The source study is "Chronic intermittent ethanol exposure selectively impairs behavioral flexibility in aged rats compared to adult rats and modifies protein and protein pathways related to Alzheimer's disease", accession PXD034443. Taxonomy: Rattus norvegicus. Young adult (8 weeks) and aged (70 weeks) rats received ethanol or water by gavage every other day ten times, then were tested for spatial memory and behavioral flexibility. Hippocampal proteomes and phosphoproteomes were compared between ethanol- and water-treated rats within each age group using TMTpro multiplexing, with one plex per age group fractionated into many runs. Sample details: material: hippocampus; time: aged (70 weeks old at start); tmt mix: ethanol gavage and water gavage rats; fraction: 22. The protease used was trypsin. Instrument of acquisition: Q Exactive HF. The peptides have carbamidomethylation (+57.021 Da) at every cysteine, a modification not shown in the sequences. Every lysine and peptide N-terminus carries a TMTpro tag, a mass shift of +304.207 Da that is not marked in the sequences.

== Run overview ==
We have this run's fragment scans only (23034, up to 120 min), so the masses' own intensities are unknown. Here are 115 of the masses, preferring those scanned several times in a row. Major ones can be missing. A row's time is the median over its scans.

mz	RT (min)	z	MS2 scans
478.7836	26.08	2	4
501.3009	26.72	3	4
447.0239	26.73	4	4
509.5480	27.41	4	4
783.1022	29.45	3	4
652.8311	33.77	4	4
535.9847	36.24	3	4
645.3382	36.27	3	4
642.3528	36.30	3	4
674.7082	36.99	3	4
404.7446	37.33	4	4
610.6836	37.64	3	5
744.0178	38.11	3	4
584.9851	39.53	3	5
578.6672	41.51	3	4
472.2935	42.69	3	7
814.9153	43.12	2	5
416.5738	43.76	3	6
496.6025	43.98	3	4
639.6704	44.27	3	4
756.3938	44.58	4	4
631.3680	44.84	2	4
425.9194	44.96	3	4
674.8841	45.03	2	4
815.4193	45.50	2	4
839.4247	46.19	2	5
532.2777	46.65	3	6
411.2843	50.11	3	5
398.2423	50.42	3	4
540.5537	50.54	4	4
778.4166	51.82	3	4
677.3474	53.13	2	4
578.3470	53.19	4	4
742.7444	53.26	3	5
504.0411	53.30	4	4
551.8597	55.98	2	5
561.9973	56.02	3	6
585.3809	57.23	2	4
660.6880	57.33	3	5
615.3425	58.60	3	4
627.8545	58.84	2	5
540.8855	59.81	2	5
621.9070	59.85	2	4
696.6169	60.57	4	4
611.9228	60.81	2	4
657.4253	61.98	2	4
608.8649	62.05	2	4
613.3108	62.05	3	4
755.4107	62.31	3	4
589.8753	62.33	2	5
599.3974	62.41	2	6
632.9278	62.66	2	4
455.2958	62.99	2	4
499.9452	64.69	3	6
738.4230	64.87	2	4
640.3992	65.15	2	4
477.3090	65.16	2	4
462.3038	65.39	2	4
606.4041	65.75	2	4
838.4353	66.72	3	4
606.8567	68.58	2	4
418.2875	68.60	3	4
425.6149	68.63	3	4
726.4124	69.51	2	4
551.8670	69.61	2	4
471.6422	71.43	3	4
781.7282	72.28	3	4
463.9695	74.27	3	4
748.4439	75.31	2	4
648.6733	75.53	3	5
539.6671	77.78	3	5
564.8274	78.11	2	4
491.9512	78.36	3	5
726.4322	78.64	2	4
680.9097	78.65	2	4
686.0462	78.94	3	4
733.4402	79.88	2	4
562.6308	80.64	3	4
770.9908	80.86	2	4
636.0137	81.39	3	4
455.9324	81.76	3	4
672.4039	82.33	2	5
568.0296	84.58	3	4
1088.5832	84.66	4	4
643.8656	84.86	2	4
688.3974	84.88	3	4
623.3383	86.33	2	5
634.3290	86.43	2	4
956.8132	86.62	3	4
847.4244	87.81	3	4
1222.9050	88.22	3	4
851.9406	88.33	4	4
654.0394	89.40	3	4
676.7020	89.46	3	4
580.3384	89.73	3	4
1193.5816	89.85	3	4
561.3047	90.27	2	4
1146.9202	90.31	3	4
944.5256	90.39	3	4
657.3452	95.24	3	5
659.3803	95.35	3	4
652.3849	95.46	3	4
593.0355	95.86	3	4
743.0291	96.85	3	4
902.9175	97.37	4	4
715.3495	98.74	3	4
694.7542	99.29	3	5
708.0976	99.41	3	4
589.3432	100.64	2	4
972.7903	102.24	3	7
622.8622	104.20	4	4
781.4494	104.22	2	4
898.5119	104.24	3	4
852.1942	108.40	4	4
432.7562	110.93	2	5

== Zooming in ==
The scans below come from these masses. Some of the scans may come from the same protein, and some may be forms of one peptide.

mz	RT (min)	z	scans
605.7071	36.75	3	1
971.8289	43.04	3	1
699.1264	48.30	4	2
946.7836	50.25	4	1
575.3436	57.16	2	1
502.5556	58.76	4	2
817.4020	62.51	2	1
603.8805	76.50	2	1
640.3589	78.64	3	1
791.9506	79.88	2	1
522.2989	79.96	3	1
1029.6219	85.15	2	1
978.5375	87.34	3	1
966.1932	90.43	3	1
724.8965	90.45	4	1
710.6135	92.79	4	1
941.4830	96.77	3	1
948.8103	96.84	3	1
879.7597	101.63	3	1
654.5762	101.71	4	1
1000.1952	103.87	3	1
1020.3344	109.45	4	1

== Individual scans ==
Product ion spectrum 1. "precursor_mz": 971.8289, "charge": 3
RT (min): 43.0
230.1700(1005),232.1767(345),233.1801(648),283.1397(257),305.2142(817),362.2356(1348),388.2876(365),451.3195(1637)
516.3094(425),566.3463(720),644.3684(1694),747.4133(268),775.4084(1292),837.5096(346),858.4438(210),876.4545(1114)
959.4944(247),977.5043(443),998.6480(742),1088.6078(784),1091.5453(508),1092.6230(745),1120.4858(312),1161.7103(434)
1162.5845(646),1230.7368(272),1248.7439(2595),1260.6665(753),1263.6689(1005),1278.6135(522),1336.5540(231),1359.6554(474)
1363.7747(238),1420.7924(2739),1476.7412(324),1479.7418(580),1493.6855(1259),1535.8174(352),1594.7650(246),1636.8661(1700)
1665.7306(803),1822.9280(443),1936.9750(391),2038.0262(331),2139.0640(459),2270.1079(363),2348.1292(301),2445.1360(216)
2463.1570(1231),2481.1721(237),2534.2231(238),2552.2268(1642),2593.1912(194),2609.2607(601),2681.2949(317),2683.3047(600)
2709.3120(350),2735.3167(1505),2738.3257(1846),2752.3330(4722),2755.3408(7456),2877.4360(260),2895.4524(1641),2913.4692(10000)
Possible sequences:
  GPGQMTTNADTDGDSYKDK	very strong, 99%
Fragment ions: 451.3195 (y1 +K), 566.3463 (y2 +D), 998.6480 (y3 +K), 1161.7103 (y4 +Y), 1248.7439 (y5 +S), 1363.7747 (y6 +D), 1420.7924 (y7 +G), 1535.8174 (y8 +D), 1636.8661 (y9 +T), 1822.9280 (y11 +AD), 1936.9750 (y12 +N), 2038.0262 (y13 +T), 2139.0640 (y14 +T), 2270.1079 (y15 +M), 2552.2268 (y18 +PGQ), 362.2356 (b1 +G), 516.3094 (b3 +PG), 644.3684 (b4 +Q), 775.4084 (b5 +M), 876.4545 (b6 +T), 977.5043 (b7 +T), 1091.5453 (b8 +N), 1162.5845 (b9 +A), 1493.6855 (b12 +DTD), 1665.7306 (b14 +GD), 2348.1292 (b17 +SYK), 2463.1570 (b18 +D), 1230.7368 (y5-H2O), 2534.2231 (y18-H2O), 858.4438 (b6-H2O), 959.4944 (b7-H2O), 2445.1360 (b18-H2O), 747.4133 (a5), 2913.4692 (prec), 283.1397 (PGQ internal), 305.2142 (intact tag)

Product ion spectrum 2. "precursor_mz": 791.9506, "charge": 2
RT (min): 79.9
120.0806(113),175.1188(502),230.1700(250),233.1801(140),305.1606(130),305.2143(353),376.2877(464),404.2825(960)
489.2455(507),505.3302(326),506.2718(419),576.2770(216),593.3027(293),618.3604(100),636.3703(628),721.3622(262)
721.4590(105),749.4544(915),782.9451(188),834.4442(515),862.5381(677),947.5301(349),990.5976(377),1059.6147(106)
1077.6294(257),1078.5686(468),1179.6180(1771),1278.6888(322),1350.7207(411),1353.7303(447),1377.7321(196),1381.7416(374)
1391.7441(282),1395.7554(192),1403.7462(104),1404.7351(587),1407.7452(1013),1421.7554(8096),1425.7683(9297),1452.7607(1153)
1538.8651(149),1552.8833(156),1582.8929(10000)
Possible sequences:
  VTMILQSPSFR	very strong, 99%
Fragment ions: 175.1188 (y1 +R), 506.2718 (y4 +PSF), 593.3027 (y5 +S), 721.3622 (y6 +Q), 834.4442 (y7 +L), 947.5301 (y8 +I), 1078.5686 (y9 +M), 1179.6180 (y10 +T), 404.2825 (b1 +V), 505.3302 (b2 +T), 636.3703 (b3 +M), 749.4544 (b4 +I), 862.5381 (b5 +L), 990.5976 (b6 +Q), 1077.6294 (b7 +S), 305.1606 (y2-NH3), 489.2455 (y4-NH3), 576.2770 (y5-NH3), 618.3604 (b3-H2O), 1059.6147 (b7-H2O), 1391.7441 (b10-NH3), 376.2877 (a1), 721.4590 (a4), 782.9451 (prec-H2O++), 1582.8929 (prec), 120.0806 (imm. F), 305.2143 (intact tag)

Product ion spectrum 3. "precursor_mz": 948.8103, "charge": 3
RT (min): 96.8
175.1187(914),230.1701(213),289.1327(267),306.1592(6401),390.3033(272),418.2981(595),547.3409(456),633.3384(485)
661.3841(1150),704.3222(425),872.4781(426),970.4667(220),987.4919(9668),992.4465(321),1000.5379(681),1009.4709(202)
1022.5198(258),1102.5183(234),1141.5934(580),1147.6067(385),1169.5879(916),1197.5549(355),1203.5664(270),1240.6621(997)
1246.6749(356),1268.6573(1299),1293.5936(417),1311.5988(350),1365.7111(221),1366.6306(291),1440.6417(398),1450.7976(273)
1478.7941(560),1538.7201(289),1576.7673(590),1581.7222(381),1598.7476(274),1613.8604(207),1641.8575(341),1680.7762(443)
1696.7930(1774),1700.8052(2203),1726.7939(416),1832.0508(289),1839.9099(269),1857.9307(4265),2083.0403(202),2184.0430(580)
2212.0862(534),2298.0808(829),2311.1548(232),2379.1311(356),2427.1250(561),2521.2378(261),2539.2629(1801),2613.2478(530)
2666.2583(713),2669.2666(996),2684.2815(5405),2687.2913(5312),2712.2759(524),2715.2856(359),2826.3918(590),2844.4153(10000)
Possible sequences: no peptide assigned

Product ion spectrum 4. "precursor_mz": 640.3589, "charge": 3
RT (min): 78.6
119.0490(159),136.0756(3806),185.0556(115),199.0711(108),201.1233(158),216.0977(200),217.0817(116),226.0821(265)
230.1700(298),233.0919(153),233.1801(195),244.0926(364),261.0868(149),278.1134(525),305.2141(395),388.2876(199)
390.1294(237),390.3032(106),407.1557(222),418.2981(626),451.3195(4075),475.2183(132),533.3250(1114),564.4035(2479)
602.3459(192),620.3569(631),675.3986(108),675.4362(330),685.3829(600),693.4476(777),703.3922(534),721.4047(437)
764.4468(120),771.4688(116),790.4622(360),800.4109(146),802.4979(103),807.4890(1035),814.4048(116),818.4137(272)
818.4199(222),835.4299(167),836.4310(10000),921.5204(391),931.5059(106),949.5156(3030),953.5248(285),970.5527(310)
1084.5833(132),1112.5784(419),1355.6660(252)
Possible sequences:
  LDSTDIYNELK	very strong, 99%
Fragment ions: 451.3195 (y1 +K), 564.4035 (y2 +L), 693.4476 (y3 +E), 807.4890 (y4 +N), 970.5527 (y5 +Y), 418.2981 (b1 +L), 533.3250 (b2 +D), 620.3569 (b3 +S), 721.4047 (b4 +T), 836.4310 (b5 +D), 949.5156 (b6 +I), 1112.5784 (b7 +Y), 1355.6660 (b9 +NE), 675.4362 (y3-H2O), 790.4622 (y4-NH3), 953.5248 (y5-NH3), 602.3459 (b3-H2O), 703.3922 (b4-H2O), 818.4199 (b5-H2O), 931.5059 (b6-H2O), 390.3032 (a1), 921.5204 (a6), 1084.5833 (a7), 199.0711 (TD-H2O internal), 216.0977 (NE-CO internal), 217.0817 (TD internal), 226.0821 (NE-H2O internal), 244.0926 (NE internal), 278.1134 (YN internal), 407.1557 (YNE internal), 136.0756 (imm. Y), 305.2141 (intact tag)

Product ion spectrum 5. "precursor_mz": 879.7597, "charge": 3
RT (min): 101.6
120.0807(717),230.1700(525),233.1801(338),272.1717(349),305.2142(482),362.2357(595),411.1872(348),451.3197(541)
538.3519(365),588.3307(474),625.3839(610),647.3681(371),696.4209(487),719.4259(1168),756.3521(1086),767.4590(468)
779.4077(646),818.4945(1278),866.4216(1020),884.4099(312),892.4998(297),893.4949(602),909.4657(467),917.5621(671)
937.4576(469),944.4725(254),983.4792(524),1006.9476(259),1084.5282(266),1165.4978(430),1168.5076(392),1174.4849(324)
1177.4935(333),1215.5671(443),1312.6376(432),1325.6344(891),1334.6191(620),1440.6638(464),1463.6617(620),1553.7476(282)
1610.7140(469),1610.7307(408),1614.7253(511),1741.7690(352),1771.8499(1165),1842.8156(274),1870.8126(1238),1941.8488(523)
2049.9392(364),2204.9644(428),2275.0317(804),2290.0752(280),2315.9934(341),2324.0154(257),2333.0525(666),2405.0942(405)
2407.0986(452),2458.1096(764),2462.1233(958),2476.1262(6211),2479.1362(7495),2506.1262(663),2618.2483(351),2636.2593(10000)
Possible sequences:
  GPEYDAFLDEFMEAASSK with a sodium ion in place of a proton (+21.982 Da) (unlocalised)	strong, 90%
Fragment ions: 451.3197 (y1 +K), 538.3519 (y2 +S), 625.3839 (y3 +S), 696.4209 (y4 +A), 767.4590 (y5 +A), 1325.6344 (y9), 1440.6638 (y10 +D), 1553.7476 (y11 +L), 1771.8499 (y13 +AF), 2049.9392 (y15 +YD), 362.2357 (b1 +G), 588.3307 (b3 +PE), 866.4216 (b5 +YD), 937.4576 (b6 +A), 1084.5282 (b7 +F), 1312.6376 (b9 +LD), 1463.6617 (b10 +E[Cation:Na]), 1610.7307 (b11 +F), 1741.7690 (b12 +M), 1870.8126 (b13 +E), 1941.8488 (b14 +A), 909.4657 (a6), 1842.8156 (a13), 120.0807 (imm. F), 305.2142 (intact tag)

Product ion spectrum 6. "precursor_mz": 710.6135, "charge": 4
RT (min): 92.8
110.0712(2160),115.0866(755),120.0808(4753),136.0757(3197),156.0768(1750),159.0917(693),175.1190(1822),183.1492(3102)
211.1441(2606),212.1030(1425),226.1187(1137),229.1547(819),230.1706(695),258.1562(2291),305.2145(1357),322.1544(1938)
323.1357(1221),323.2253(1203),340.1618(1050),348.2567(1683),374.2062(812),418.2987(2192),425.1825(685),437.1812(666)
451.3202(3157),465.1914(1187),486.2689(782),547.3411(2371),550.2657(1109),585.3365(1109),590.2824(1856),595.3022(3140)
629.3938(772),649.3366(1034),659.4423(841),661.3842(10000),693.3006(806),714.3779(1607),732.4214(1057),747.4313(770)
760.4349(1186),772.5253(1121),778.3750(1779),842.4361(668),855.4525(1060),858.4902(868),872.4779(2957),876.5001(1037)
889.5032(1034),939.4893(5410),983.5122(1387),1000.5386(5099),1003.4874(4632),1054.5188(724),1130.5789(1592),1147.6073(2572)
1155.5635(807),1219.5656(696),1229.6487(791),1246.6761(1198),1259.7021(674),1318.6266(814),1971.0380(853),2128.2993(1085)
Possible sequences:
  IENPNQFVPLYTDPQEVLDM[Oxidation]R isolated at M+1	very strong, 99%
Fragment ions: 175.1190 (y1 +R), 322.1544 (y2 +M[Oxidation]), 437.1812 (y3 +D), 550.2657 (y4 +L), 649.3366 (y5 +V), 778.3750 (y6 +E), 1003.4874 (y8 +PQ), 1219.5656 (y10 +TD), 418.2987 (b1 +I), 547.3411 (b2 +E), 661.3842 (b3 +N), 872.4779 (b5 +PN), 1000.5386 (b6 +Q), 1147.6073 (b7 +F), 1246.6761 (b8 +V), 258.1562 (y2-CH4SO), 486.2689 (y4-CH4SO), 585.3365 (y5-CH4SO), 714.3779 (y6-CH4SO), 842.4361 (y7-CH4SO), 939.4893 (y8-CH4SO), 1054.5188 (y9-CH4SO), 1155.5635 (y10-CH4SO), 1318.6266 (y11-CH4SO), 855.4525 (b5-NH3), 983.5122 (b6-NH3), 1130.5789 (b7-NH3), 1229.6487 (b8-NH3), 183.1492 (PL-CO internal), 211.1441 (PL internal), 212.1030 (NP internal), 226.1187 (PQ internal), 340.1618 (PNQ internal), 374.2062 (PLY internal), 590.2824 (PLYTD internal), 120.0808 (imm. F), 136.0757 (imm. Y), 305.2145 (intact tag)

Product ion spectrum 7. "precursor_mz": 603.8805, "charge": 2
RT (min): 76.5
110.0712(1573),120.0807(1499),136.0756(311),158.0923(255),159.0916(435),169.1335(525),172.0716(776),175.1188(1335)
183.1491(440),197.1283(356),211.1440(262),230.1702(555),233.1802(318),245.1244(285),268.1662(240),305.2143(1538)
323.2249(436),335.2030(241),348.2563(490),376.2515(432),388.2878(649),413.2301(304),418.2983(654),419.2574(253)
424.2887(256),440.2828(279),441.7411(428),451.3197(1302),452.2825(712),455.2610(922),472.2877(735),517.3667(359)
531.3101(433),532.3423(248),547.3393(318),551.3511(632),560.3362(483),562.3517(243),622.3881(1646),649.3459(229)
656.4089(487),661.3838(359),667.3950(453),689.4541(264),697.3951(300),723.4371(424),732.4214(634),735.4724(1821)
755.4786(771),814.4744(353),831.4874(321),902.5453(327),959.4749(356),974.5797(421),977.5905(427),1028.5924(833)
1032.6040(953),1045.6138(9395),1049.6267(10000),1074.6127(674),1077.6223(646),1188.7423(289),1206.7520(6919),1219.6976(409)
Possible sequences:
  FVALPLSR	very strong, 99%
Fragment ions: 175.1188 (y1 +R), 472.2877 (y4 +PLS), 656.4089 (y6 +AL), 755.4786 (y7 +V), 452.2825 (b1 +F), 551.3511 (b2 +V), 622.3881 (b3 +A), 735.4724 (b4 +L), 158.0923 (y1-NH3), 245.1244 (y2-NH3), 455.2610 (y4-NH3), 424.2887 (a1), 1206.7520 (prec), 120.0807 (imm. F), 305.2143 (intact tag)

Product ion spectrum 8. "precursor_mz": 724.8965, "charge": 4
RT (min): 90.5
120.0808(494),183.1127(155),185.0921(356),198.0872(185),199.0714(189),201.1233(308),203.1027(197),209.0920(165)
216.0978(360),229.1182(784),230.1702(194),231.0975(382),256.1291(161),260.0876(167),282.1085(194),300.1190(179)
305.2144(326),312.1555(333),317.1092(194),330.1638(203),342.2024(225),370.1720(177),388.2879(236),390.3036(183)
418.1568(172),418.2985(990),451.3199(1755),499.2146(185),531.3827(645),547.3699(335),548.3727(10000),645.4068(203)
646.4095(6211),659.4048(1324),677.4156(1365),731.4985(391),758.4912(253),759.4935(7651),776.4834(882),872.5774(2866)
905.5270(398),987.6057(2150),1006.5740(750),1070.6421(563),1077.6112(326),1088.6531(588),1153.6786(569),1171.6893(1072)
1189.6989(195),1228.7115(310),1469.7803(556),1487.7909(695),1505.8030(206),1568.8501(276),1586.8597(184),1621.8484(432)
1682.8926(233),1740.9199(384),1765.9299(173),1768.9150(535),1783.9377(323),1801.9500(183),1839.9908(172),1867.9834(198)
Possible sequences:
  IIDIIDTTGSGDVNTATEVEPK	very strong, 99%
Fragment ions: 451.3199 (y1 +K), 548.3727 (y2 +P), 677.4156 (y3 +E), 776.4834 (y4 +V), 905.5270 (y5 +E), 1006.5740 (y6 +T), 1077.6112 (y7 +A), 418.2985 (b1 +I), 531.3827 (b2 +I), 646.4095 (b3 +D), 759.4935 (b4 +I), 872.5774 (b5 +I), 987.6057 (b6 +D), 1088.6531 (b7 +T), 1189.6989 (b8 +T), 1505.8030 (b12), 659.4048 (y3-H2O), 1070.6421 (b7-H2O), 1171.6893 (b8-H2O), 1228.7115 (b9-H2O), 1487.7909 (b12-H2O), 1586.8597 (b13-H2O), 1801.9500 (b15-H2O), 390.3036 (a1), 731.4985 (a4), 185.0921 (TT-H2O internal), 198.0872 (NT-H2O internal), 201.1233 (ID-CO internal), 203.1027 (TT internal), 216.0978 (NT internal), 229.1182 (ID internal), 231.0975 (TE internal), 260.0876 (SGD internal), 312.1555 (IDT-H2O internal), 317.1092 (GSGD internal), 330.1638 (IDT internal), 342.2024 (IDI internal), 305.2144 (intact tag)

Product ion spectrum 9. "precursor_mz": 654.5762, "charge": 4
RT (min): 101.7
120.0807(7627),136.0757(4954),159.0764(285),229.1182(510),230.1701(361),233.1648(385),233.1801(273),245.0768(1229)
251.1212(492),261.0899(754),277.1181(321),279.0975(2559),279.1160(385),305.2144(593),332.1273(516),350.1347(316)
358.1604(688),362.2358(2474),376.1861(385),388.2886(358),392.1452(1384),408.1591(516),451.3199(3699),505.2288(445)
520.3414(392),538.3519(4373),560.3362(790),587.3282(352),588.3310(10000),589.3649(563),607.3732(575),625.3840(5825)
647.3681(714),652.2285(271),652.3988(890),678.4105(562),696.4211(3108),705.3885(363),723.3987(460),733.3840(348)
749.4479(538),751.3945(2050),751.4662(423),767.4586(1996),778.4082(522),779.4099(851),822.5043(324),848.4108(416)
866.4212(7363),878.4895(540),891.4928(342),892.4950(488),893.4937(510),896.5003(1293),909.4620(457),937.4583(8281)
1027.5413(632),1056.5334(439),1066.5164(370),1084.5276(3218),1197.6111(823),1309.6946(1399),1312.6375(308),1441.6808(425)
Against scan 5, the neutral mass is about 21.98 Da lighter. The peaks in common include that scan's b6, b7, b9, y1, y2, y3, y4 and y5. Shifted by that mass: that scan's b10 to 1441.6808.
Possible sequences:
  GPEYDAFLDEFMEAASSK	very strong, 99%
Fragment ions: 451.3199 (y1 +K), 538.3519 (y2 +S), 625.3840 (y3 +S), 696.4211 (y4 +A), 767.4586 (y5 +A), 896.5003 (y6 +E), 1027.5413 (y7 +M), 362.2358 (b1 +G), 588.3310 (b3 +PE), 751.3945 (b4 +Y), 866.4212 (b5 +D), 937.4583 (b6 +A), 1084.5276 (b7 +F), 1197.6111 (b8 +L), 1312.6375 (b9 +D), 1441.6808 (b10 +E), 520.3414 (y2-H2O), 607.3732 (y3-H2O), 678.4105 (y4-H2O), 749.4479 (y5-H2O), 878.4895 (y6-H2O), 733.3840 (b4-H2O), 848.4108 (b5-H2O), 1066.5164 (b7-H2O), 560.3362 (a3), 723.3987 (a4), 909.4620 (a6), 1056.5334 (a7), 159.0764 (AS internal), 229.1182 (LD internal), 245.0768 (DE internal), 251.1212 (FM-CO internal), 261.0899 (ME internal), 277.1181 (EF internal), 279.0975 (YD internal), 279.1160 (FM internal), 332.1273 (MEA internal), 350.1347 (YDA internal), 358.1604 (LDE internal), 376.1861 (FLD internal), 392.1452 (DEF internal), 408.1591 (EFM internal), 505.2288 (FLDE internal), 120.0807 (imm. F), 136.0757 (imm. Y), 305.2144 (intact tag)

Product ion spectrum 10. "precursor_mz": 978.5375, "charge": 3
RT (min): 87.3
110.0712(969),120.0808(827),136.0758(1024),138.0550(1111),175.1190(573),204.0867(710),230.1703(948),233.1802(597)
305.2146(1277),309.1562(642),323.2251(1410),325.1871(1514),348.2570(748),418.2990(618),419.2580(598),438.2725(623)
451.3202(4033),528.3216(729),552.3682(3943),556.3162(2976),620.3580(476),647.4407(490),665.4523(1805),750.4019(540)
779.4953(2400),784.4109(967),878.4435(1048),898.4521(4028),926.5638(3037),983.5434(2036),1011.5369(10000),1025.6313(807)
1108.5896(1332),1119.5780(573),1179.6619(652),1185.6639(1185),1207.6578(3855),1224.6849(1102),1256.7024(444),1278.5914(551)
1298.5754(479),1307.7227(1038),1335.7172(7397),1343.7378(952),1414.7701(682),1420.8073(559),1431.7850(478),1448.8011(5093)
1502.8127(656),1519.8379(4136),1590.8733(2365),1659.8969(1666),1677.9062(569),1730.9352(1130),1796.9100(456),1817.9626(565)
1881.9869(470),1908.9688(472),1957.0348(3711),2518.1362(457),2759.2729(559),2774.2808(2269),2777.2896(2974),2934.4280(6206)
Possible sequences:
  NHPMNLPVQLAASACVFNLTK	very strong, 99%
Fragment ions: 451.3202 (y1 +K), 552.3682 (y2 +T), 665.4523 (y3 +L), 779.4953 (y4 +N), 926.5638 (y5 +F), 1025.6313 (y6 +V), 1185.6639 (y7 +C), 1256.7024 (y8 +A), 1343.7378 (y9 +S), 1414.7701 (y10 +A), 419.2580 (b1 +N), 556.3162 (b2 +H), 784.4109 (b4 +PM), 898.4521 (b5 +N), 1011.5369 (b6 +L), 1108.5896 (b7 +P), 1207.6578 (b8 +V), 1335.7172 (b9 +Q), 1448.8011 (b10 +L), 1519.8379 (b11 +A), 1590.8733 (b12 +A), 1677.9062 (b13 +S), 1908.9688 (b15 +AC), 647.4407 (y3-H2O), 1431.7850 (b10-NH3), 1502.8127 (b11-NH3), 1659.8969 (b13-H2O), 1730.9352 (b14-H2O), 528.3216 (a2), 983.5434 (a6), 1179.6619 (a8), 1307.7227 (a9), 1420.8073 (a10), 325.1871 (NLP internal), 438.2725 (LPVQ internal), 110.0712 (imm. H), 120.0808 (imm. F), 305.2146 (intact tag)

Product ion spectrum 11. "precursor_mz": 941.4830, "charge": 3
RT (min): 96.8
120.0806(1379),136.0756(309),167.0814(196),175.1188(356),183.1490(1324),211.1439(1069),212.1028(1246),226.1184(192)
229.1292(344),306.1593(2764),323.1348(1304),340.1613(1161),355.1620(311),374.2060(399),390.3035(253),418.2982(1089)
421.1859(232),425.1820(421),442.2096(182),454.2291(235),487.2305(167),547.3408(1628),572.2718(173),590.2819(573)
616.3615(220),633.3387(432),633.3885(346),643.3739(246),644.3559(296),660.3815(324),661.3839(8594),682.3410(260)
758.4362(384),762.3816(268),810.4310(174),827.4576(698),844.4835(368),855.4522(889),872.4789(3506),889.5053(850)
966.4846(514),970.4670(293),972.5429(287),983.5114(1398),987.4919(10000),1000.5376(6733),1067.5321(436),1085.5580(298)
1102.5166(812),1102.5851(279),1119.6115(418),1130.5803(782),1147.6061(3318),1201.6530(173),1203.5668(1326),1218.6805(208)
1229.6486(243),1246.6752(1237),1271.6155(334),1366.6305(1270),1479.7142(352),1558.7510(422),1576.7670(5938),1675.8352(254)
Possible sequences:
  IENPNQFVPLYTDPQEVLDMR	very strong, 99%
Fragment ions: 175.1188 (y1 +R), 306.1593 (y2 +M), 421.1859 (y3 +D), 633.3387 (y5 +VL), 762.3816 (y6 +E), 987.4919 (y8 +PQ), 1102.5166 (y9 +D), 1203.5668 (y10 +T), 1366.6305 (y11 +Y), 1479.7142 (y12 +L), 1576.7670 (y13 +P), 1675.8352 (y14 +V), 418.2982 (b1 +I), 547.3408 (b2 +E), 661.3839 (b3 +N), 758.4362 (b4 +P), 872.4789 (b5 +N), 1000.5376 (b6 +Q), 1147.6061 (b7 +F), 1246.6752 (b8 +V), 970.4670 (y8-NH3), 1558.7510 (y13-H2O), 643.3739 (b3-H2O), 644.3559 (b3-NH3), 855.4522 (b5-NH3), 983.5114 (b6-NH3), 1130.5803 (b7-NH3), 1229.6486 (b8-NH3), 390.3035 (a1), 633.3885 (a3), 844.4835 (a5), 972.5429 (a6), 1119.6115 (a7), 1218.6805 (a8), 183.1490 (PL-CO internal), 211.1439 (PL internal), 212.1028 (NP internal), 226.1184 (PQ internal), 340.1613 (PNQ internal), 355.1620 (PQE internal), 374.2060 (PLY internal), 454.2291 (PQEV internal), 487.2305 (PNQF internal), 590.2819 (PLYTD internal), 682.3410 (PQEVLD internal), 120.0806 (imm. F), 136.0756 (imm. Y)

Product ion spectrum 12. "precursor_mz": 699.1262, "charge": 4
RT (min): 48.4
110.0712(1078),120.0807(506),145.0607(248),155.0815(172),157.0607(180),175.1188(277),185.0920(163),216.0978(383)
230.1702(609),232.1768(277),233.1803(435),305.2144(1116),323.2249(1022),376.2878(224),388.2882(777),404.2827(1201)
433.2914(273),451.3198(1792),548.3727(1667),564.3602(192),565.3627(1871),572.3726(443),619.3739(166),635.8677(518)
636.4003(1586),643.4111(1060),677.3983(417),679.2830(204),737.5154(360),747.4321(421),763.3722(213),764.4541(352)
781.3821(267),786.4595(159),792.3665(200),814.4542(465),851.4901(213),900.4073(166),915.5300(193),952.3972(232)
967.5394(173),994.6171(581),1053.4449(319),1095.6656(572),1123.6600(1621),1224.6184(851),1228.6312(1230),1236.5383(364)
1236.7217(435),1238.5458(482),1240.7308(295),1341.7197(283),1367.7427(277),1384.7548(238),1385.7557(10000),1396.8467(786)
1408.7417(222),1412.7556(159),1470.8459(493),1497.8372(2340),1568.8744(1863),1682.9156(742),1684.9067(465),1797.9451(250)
Possible sequences:
  KQEEFDIAN[Deamidated]NGSSQANK	weak, 60%
  KQEEFDIANN[Deamidated]GSSQANK	weak, 40%
Fragment ions (first sequence): 451.3198 (y1 +K), 565.3627 (y2 +N), 636.4003 (y3 +A), 764.4541 (y4 +Q), 851.4901 (y5 +S), 1224.6184 (y9), 1408.7417 (y11 +IA), 737.5154 (b1 +K), 433.2914 (b2++ +Q), 994.6171 (b3 +E), 1123.6600 (b4 +E), 635.8677 (b5++ +F), 1385.7557 (b6 +D), 1684.9067 (b9 +IAN[Deamidated]), 619.3739 (y3-NH3), 747.4321 (y4-NH3), 1367.7427 (b6-H2O), 1095.6656 (a4), 145.0607 (GS internal), 216.0978 (SQ internal), 120.0807 (imm. F), 305.2144 (intact tag)

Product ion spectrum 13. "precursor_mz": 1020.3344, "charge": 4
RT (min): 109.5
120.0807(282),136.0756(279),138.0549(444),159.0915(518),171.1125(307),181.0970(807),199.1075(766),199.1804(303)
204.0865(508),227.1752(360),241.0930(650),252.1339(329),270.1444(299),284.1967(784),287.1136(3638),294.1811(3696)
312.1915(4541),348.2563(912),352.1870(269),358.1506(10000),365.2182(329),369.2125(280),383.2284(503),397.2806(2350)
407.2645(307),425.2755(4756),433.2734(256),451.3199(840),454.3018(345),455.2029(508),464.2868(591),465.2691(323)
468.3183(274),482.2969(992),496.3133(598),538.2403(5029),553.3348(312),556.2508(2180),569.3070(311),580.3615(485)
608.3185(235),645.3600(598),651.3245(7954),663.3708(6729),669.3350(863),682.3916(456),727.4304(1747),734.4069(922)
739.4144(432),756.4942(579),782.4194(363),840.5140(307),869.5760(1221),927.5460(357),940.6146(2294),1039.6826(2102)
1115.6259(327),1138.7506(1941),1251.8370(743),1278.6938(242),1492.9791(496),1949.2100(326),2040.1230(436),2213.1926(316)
Possible sequences:
  QPILIAVVLQLSQQLSGINAVFYYSTSIFEK	very strong, 99%
Fragment ions: 451.3199 (y1 +K), 580.3615 (y2 +E), 727.4304 (y3 +F), 840.5140 (y4 +I), 927.5460 (y5 +S), 1115.6259 (y7 +ST), 1278.6938 (y8 +Y), 433.2734 (b1 +Q), 756.4942 (b4 +PIL), 869.5760 (b5 +I), 940.6146 (b6 +A), 1039.6826 (b7 +V), 1138.7506 (b8 +V), 1251.8370 (b9 +L), 1492.9791 (b11 +QL), 1949.2100 (b15), 120.0807 (imm. F), 136.0756 (imm. Y)

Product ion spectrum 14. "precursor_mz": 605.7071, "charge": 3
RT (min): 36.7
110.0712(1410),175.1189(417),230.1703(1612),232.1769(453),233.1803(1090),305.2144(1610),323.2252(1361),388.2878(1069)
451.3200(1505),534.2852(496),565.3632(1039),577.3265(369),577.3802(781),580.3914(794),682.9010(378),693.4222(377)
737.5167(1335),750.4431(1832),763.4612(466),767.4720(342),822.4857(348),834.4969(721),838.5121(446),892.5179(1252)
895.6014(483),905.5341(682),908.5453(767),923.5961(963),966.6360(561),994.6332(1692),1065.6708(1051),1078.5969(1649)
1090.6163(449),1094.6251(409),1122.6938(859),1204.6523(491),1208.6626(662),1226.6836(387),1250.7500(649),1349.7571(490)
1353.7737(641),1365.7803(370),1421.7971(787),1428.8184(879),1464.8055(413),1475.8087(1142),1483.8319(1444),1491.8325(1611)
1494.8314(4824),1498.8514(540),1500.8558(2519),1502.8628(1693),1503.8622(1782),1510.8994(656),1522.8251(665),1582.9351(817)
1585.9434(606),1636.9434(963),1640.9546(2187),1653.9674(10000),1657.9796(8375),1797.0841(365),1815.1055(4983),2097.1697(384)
Possible sequences:
  KWAAGQNK	very strong, 99%
Fragment ions: 451.3200 (y1 +K), 565.3632 (y2 +N), 693.4222 (y3 +Q), 750.4431 (y4 +G), 892.5179 (y6 +AA), 1078.5969 (y7 +W), 737.5167 (b1 +K), 923.5961 (b2 +W), 994.6332 (b3 +A), 1065.6708 (b4 +A), 1122.6938 (b5 +G), 1250.7500 (b6 +Q), 682.9010 (b7++ +N), 895.6014 (a2), 966.6360 (a3), 1815.1055 (prec), 305.2144 (intact tag)

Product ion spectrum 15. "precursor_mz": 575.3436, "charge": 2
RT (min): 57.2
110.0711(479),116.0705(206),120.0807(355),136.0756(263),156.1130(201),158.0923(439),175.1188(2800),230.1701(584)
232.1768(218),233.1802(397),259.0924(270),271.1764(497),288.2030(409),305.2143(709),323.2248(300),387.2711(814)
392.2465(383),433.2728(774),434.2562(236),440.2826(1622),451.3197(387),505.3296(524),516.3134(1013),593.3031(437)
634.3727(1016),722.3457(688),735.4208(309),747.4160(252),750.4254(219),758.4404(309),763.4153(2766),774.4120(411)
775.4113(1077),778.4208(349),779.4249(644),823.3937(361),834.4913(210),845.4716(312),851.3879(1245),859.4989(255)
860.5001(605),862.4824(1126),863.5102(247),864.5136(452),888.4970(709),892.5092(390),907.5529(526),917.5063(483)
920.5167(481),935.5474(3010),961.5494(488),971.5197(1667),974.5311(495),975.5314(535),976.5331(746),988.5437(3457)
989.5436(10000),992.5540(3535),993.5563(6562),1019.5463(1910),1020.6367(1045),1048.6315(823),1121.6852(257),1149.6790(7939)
Possible sequences:
  SIEEVLR	strong, 85%
  SLEEVLR	very weak, 15%
Fragment ions (first sequence): 175.1188 (y1 +R), 288.2030 (y2 +L), 387.2711 (y3 +V), 516.3134 (y4 +E), 758.4404 (y6 +IE), 392.2465 (b1 +S), 505.3296 (b2 +I), 634.3727 (b3 +E), 763.4153 (b4 +E), 862.4824 (b5 +V), 158.0923 (y1-NH3), 271.1764 (y2-NH3), 735.4208 (a4), 834.4913 (a5), 1149.6790 (prec), 305.2143 (intact tag)

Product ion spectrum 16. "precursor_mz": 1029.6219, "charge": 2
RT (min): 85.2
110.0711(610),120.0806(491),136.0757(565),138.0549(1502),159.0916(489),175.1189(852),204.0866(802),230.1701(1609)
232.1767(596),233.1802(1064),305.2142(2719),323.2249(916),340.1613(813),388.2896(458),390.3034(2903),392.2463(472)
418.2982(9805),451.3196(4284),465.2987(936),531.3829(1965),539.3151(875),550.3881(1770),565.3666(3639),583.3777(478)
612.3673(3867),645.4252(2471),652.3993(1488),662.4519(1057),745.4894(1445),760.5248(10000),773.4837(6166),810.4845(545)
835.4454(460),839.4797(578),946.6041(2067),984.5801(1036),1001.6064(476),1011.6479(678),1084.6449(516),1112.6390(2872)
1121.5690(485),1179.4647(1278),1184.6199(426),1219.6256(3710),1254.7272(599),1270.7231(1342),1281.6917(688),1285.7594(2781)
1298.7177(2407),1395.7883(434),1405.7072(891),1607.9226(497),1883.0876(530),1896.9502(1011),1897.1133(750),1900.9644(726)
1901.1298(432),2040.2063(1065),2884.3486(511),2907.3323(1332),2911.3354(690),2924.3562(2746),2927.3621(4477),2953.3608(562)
Possible sequences:
  LLNQPNQWPLVK	very strong, 99%
Fragment ions: 451.3196 (y1 +K), 550.3881 (y2 +V), 760.5248 (y4 +PL), 946.6041 (y5 +W), 1285.7594 (y8 +PNQ), 418.2982 (b1 +L), 531.3829 (b2 +L), 645.4252 (b3 +N), 773.4837 (b4 +Q), 984.5801 (b6 +PN), 1112.6390 (b7 +Q), 1298.7177 (b8 +W), 1607.9226 (b11 +PLV), 1281.6917 (b8-NH3), 390.3034 (a1), 745.4894 (a4), 1084.6449 (a7), 1270.7231 (a8), 340.1613 (NQP internal), 159.0916 (imm. W), 305.2142 (intact tag)

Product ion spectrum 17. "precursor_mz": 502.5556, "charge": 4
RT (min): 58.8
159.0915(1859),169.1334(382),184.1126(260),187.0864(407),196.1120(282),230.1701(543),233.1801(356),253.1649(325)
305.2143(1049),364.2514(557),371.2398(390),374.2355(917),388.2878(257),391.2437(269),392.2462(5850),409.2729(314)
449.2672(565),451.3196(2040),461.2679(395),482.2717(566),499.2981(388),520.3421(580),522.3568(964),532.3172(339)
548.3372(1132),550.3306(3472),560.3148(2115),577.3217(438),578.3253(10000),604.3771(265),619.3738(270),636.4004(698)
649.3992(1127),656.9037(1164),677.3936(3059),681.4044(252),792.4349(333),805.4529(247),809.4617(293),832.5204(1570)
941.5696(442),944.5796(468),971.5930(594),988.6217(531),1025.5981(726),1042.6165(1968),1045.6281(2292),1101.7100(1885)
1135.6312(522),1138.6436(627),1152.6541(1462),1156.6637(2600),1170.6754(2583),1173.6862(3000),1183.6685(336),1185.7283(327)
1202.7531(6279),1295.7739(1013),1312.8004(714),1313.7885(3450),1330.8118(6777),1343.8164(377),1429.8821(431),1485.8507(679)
Possible sequences:
  SWVQTLRPVNAK	very strong, 99%
Fragment ions: 451.3196 (y1 +K), 522.3568 (y2 +A), 636.4004 (y3 +N), 832.5204 (y5 +PV), 988.6217 (y6 +R), 1101.7100 (y7 +L), 1202.7531 (y8 +T), 1330.8118 (y9 +Q), 1429.8821 (y10 +V), 392.2462 (b1 +S), 578.3253 (b2 +W), 677.3936 (b3 +V), 805.4529 (b4 +Q), 1485.8507 (b10), 619.3738 (y3-NH3), 971.5930 (y6-NH3), 1185.7283 (y8-NH3), 1312.8004 (y9-H2O), 1313.7885 (y9-NH3), 656.9037 (y9-H2O++), 560.3148 (b2-H2O), 364.2514 (a1), 550.3306 (a2), 649.3992 (a3), 371.2398 (TLR internal), 499.2981 (QTLR internal), 159.0915 (imm. W), 305.2143 (intact tag)

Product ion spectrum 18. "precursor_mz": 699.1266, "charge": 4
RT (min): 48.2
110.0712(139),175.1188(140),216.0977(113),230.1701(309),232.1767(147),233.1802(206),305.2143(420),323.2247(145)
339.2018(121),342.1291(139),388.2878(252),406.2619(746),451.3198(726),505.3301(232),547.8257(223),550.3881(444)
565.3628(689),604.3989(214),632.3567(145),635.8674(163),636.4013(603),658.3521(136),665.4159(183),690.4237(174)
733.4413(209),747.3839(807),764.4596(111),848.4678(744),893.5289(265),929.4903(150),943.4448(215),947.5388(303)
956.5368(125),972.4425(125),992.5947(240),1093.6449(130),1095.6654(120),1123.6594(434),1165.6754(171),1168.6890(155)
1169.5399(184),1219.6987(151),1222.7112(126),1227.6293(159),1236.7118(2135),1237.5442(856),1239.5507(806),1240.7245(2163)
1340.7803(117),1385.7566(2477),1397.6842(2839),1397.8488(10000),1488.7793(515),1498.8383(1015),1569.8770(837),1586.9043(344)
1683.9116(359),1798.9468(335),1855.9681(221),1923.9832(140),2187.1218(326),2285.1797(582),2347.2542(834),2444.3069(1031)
Possible sequences:
  KQEEFDIANN[Deamidated]GSSQANK	strong, 95%
Fragment ions: 451.3198 (y1 +K), 565.3628 (y2 +N), 636.4013 (y3 +A), 764.4596 (y4 +Q), 1123.6594 (b4), 635.8674 (b5++ +F), 1385.7566 (b6 +D), 1498.8383 (b7 +I), 1569.8770 (b8 +A), 1683.9116 (b9 +N), 1798.9468 (b10 +N[Deamidated]), 1855.9681 (b11 +G), 1095.6654 (a4), 305.2143 (intact tag)

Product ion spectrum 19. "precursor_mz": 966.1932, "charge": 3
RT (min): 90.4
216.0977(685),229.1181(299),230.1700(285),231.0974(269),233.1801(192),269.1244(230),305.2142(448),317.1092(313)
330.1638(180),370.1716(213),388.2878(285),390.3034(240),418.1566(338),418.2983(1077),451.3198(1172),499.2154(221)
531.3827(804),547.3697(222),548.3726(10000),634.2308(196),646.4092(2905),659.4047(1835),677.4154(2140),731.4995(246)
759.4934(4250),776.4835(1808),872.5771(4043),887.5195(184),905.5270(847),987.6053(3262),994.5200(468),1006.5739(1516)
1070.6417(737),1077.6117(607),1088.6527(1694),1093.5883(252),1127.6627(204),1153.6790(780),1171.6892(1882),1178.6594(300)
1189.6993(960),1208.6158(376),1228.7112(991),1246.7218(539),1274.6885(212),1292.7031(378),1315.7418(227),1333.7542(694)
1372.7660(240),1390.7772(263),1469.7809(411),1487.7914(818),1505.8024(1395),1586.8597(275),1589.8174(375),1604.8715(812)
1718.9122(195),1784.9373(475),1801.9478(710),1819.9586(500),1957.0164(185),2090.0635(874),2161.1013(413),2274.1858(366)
The same neutral mass as scan 8, in a different charge state and at about the same time. Recurring here: scan 8's b12, y1, y2, y3, y4, y5, y6 and y7.
Possible sequences:
  IIDIIDTTGSGDVNTATEVEPK	very strong, 99%
Fragment ions: 451.3198 (y1 +K), 548.3726 (y2 +P), 677.4154 (y3 +E), 776.4835 (y4 +V), 905.5270 (y5 +E), 1006.5739 (y6 +T), 1077.6117 (y7 +A), 1178.6594 (y8 +T), 1292.7031 (y9 +N), 418.2983 (b1 +I), 531.3827 (b2 +I), 646.4092 (b3 +D), 759.4934 (b4 +I), 872.5771 (b5 +I), 987.6053 (b6 +D), 1088.6527 (b7 +T), 1189.6993 (b8 +T), 1246.7218 (b9 +G), 1333.7542 (b10 +S), 1390.7772 (b11 +G), 1505.8024 (b12 +D), 1604.8715 (b13 +V), 1718.9122 (b14 +N), 1819.9586 (b15 +T), 659.4047 (y3-H2O), 887.5195 (y5-H2O), 1274.6885 (y9-H2O), 1070.6417 (b7-H2O), 1171.6892 (b8-H2O), 1228.7112 (b9-H2O), 1315.7418 (b10-H2O), 1372.7660 (b11-H2O), 1487.7914 (b12-H2O), 1586.8597 (b13-H2O), 1801.9478 (b15-H2O), 390.3034 (a1), 731.4995 (a4), 216.0977 (NT internal), 229.1181 (ID internal), 231.0974 (TE internal), 317.1092 (GSGD internal), 330.1638 (IDT internal), 305.2142 (intact tag)

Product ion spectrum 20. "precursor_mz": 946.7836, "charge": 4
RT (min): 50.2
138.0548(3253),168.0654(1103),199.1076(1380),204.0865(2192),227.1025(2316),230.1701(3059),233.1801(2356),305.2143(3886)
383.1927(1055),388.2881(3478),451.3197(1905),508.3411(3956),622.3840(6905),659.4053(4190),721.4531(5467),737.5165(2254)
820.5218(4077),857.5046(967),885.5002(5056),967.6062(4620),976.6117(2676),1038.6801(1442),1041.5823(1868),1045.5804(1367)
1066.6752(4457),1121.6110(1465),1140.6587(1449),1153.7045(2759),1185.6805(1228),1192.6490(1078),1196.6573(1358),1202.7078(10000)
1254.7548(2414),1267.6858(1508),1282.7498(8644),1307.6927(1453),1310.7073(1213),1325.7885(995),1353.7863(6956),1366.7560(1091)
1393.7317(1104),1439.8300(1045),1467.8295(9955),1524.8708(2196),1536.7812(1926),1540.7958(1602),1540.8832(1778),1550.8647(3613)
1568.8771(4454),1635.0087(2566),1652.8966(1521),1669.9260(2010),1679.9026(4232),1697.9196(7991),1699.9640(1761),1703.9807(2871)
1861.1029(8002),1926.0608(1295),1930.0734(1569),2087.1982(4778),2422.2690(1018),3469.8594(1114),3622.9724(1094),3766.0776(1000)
Possible sequences:
  KTEVSEANTEPEPEKPEGVVVNGK	very strong, 99%
Fragment ions: 451.3197 (y1 +K), 508.3411 (y2 +G), 622.3840 (y3 +N), 721.4531 (y4 +V), 820.5218 (y5 +V), 976.6117 (y7 +GV), 1202.7078 (y9 +PE), 1635.0087 (y10 +K), 1861.1029 (y12 +PE), 2087.1982 (y14 +PE), 737.5165 (b1 +K), 967.6062 (b3 +TE), 1066.6752 (b4 +V), 1153.7045 (b5 +S), 1282.7498 (b6 +E), 1353.7863 (b7 +A), 1467.8295 (b8 +N), 1568.8771 (b9 +T), 1697.9196 (b10 +E), 1185.6805 (y9-NH3), 1307.6927 (y19-NH3++), 1550.8647 (b9-H2O), 1679.9026 (b10-H2O), 1038.6801 (a4), 1254.7548 (a6), 1325.7885 (a7), 1439.8300 (a8), 1540.8832 (a9), 1669.9260 (a10), 199.1076 (EP-CO internal), 227.1025 (EP internal), 383.1927 (PEGV internal), 659.4053 (PEK internal), 885.5002 (PEPEK internal), 305.2143 (intact tag)

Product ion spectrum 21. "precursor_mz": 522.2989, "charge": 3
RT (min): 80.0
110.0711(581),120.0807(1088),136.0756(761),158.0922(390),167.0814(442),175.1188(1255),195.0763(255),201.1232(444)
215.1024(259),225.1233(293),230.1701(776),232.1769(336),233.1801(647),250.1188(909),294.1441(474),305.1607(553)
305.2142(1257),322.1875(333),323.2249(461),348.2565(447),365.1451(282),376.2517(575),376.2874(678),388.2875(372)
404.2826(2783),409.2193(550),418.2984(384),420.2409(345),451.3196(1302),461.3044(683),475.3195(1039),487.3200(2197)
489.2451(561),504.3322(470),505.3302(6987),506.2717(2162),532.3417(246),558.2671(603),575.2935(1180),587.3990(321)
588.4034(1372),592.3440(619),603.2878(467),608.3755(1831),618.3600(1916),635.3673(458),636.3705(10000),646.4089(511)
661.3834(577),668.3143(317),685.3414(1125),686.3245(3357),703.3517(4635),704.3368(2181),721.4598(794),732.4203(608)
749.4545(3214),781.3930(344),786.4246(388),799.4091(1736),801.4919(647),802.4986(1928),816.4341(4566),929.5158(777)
Against scan 2, this peptide measures about 18.01 Da lighter. The peaks in common include scan 2's b1, b2, b3, b4, y1 and y4. Shifted by that mass: scan 2's y5 to 575.2935, y6 to 703.3517, y7 to 816.4341, y8 to 929.5158.
Possible sequences:
  VTMILQS[Dehydrated]PSFR	strong, 90%
Fragment ions: 175.1188 (y1 +R), 322.1875 (y2 +F), 409.2193 (y3 +S), 506.2717 (y4 +P), 575.2935 (y5 +S[Dehydrated]), 703.3517 (y6 +Q), 816.4341 (y7 +L), 929.5158 (y8 +I), 404.2826 (b1 +V), 505.3302 (b2 +T), 636.3705 (b3 +M), 749.4545 (b4 +I), 158.0922 (y1-NH3), 305.1607 (y2-NH3), 489.2451 (y4-NH3), 558.2671 (y5-NH3), 685.3414 (y6-H2O), 686.3245 (y6-NH3), 799.4091 (y7-NH3), 487.3200 (b2-H2O), 618.3600 (b3-H2O), 376.2874 (a1), 608.3755 (a3), 721.4598 (a4), 167.0814 (S[Dehydrated]P internal), 120.0807 (imm. F), 305.2142 (intact tag)

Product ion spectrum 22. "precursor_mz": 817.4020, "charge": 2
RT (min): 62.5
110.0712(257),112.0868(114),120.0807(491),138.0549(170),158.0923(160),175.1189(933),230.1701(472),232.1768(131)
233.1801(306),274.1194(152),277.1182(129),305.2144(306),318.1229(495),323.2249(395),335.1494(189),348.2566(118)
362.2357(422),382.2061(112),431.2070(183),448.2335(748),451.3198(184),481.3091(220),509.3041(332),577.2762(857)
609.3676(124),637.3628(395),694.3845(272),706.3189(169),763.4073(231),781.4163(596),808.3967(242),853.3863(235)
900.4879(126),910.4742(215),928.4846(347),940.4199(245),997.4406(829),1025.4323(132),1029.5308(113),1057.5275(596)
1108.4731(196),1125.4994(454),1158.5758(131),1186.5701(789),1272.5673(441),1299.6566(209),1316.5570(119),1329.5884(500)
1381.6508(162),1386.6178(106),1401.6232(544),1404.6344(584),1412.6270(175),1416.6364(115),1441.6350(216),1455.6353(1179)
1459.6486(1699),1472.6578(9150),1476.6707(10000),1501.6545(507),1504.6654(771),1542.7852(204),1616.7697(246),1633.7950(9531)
Possible sequences:
  GFQGSFEELCR	very strong, 99%
Fragment ions: 175.1189 (y1 +R), 335.1494 (y2 +C), 448.2335 (y3 +L), 577.2762 (y4 +E), 706.3189 (y5 +E), 853.3863 (y6 +F), 940.4199 (y7 +S), 997.4406 (y8 +G), 1125.4994 (y9 +Q), 1272.5673 (y10 +F), 362.2357 (b1 +G), 509.3041 (b2 +F), 637.3628 (b3 +Q), 694.3845 (b4 +G), 781.4163 (b5 +S), 928.4846 (b6 +F), 1057.5275 (b7 +E), 1186.5701 (b8 +E), 1299.6566 (b9 +L), 158.0923 (y1-NH3), 318.1229 (y2-NH3), 431.2070 (y3-NH3), 1108.4731 (y9-NH3), 763.4073 (b5-H2O), 910.4742 (b6-H2O), 481.3091 (a2), 609.3676 (a3), 900.4879 (a6), 1029.5308 (a7), 1158.5758 (a8), 808.3967 (prec-H2O++), 1633.7950 (prec), 112.0868 (imm. R-NH3), 120.0807 (imm. F), 305.2144 (intact tag)

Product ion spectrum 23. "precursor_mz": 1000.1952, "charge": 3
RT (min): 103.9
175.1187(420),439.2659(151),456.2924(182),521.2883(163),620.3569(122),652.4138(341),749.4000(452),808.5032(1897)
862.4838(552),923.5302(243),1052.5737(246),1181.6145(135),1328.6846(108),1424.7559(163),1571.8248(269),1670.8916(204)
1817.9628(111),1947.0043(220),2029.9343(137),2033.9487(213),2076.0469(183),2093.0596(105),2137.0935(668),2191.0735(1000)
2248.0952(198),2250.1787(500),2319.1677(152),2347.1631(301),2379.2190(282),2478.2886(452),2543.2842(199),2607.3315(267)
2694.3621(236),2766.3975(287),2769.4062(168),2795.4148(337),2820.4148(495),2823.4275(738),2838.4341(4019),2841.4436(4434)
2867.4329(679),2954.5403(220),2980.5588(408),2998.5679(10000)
Possible sequences: unidentified

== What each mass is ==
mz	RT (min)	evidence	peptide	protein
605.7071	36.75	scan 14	KWAAGQNK	Edf1
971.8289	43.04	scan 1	GPGQMTTNADTDGDSYKDK	Add2
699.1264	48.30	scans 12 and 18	KQEEFDIANN[Deamidated]GSSQANK	Tpp2
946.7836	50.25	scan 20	KTEVSEANTEPEPEKPEGVVVNGK	Add2
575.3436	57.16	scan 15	SIEEVLR	Vps33a
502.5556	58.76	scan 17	SWVQTLRPVNAK	Tpp2
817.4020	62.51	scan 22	GFQGSFEELCR	Acsl1
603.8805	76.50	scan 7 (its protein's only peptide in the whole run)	FVALPLSR	Cers4 (rests on one peptide)
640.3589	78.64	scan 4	LDSTDIYNELK	Tpp2
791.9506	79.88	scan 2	VTMILQSPSFR	Add2
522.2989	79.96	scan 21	VTMILQS[Dehydrated]PSFR	Add2
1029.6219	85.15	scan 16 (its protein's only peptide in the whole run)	LLNQPNQWPLVK	Jup (rests on one peptide)
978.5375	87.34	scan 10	NHPMNLPVQLAASACVFNLTK	Zyg11b
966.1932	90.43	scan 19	IIDIIDTTGSGDVNTATEVEPK	Tpp2
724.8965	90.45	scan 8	IIDIIDTTGSGDVNTATEVEPK	Tpp2
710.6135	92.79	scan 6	IENPNQFVPLYTDPQEVLDM[Oxidation]R isolated at M+1	Add2
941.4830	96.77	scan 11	IENPNQFVPLYTDPQEVLDMR	Add2
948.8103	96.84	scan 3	unassigned	-
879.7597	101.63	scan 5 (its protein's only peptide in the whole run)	GPEYDAFLDEFMEAASSK with a sodium ion in place of a proton (+21.982 Da); the site is not settled	Me1 (rests on one peptide)
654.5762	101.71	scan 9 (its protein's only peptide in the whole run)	GPEYDAFLDEFMEAASSK	Me1 (rests on one peptide)
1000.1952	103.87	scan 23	unassigned	-
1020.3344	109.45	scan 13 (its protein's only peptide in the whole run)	QPILIAVVLQLSQQLSGINAVFYYSTSIFEK	Slc2a1 (rests on one peptide)

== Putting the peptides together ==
- Scans 1, 2, 6, 11, 20 and 21: 4 peptides of Beta-adducin (Add2, Q05764). These scans cover residues 54-64, 479-499, 628-651 and 664-682 of its 725 residues.
- Scans 4, 8, 12, 17, 18 and 19: 4 peptides of Tripeptidyl-peptidase 2 (Tpp2, Q64560). These scans cover residues 64-85, 152-168, 792-803 and 1036-1046 of its 1249 residues.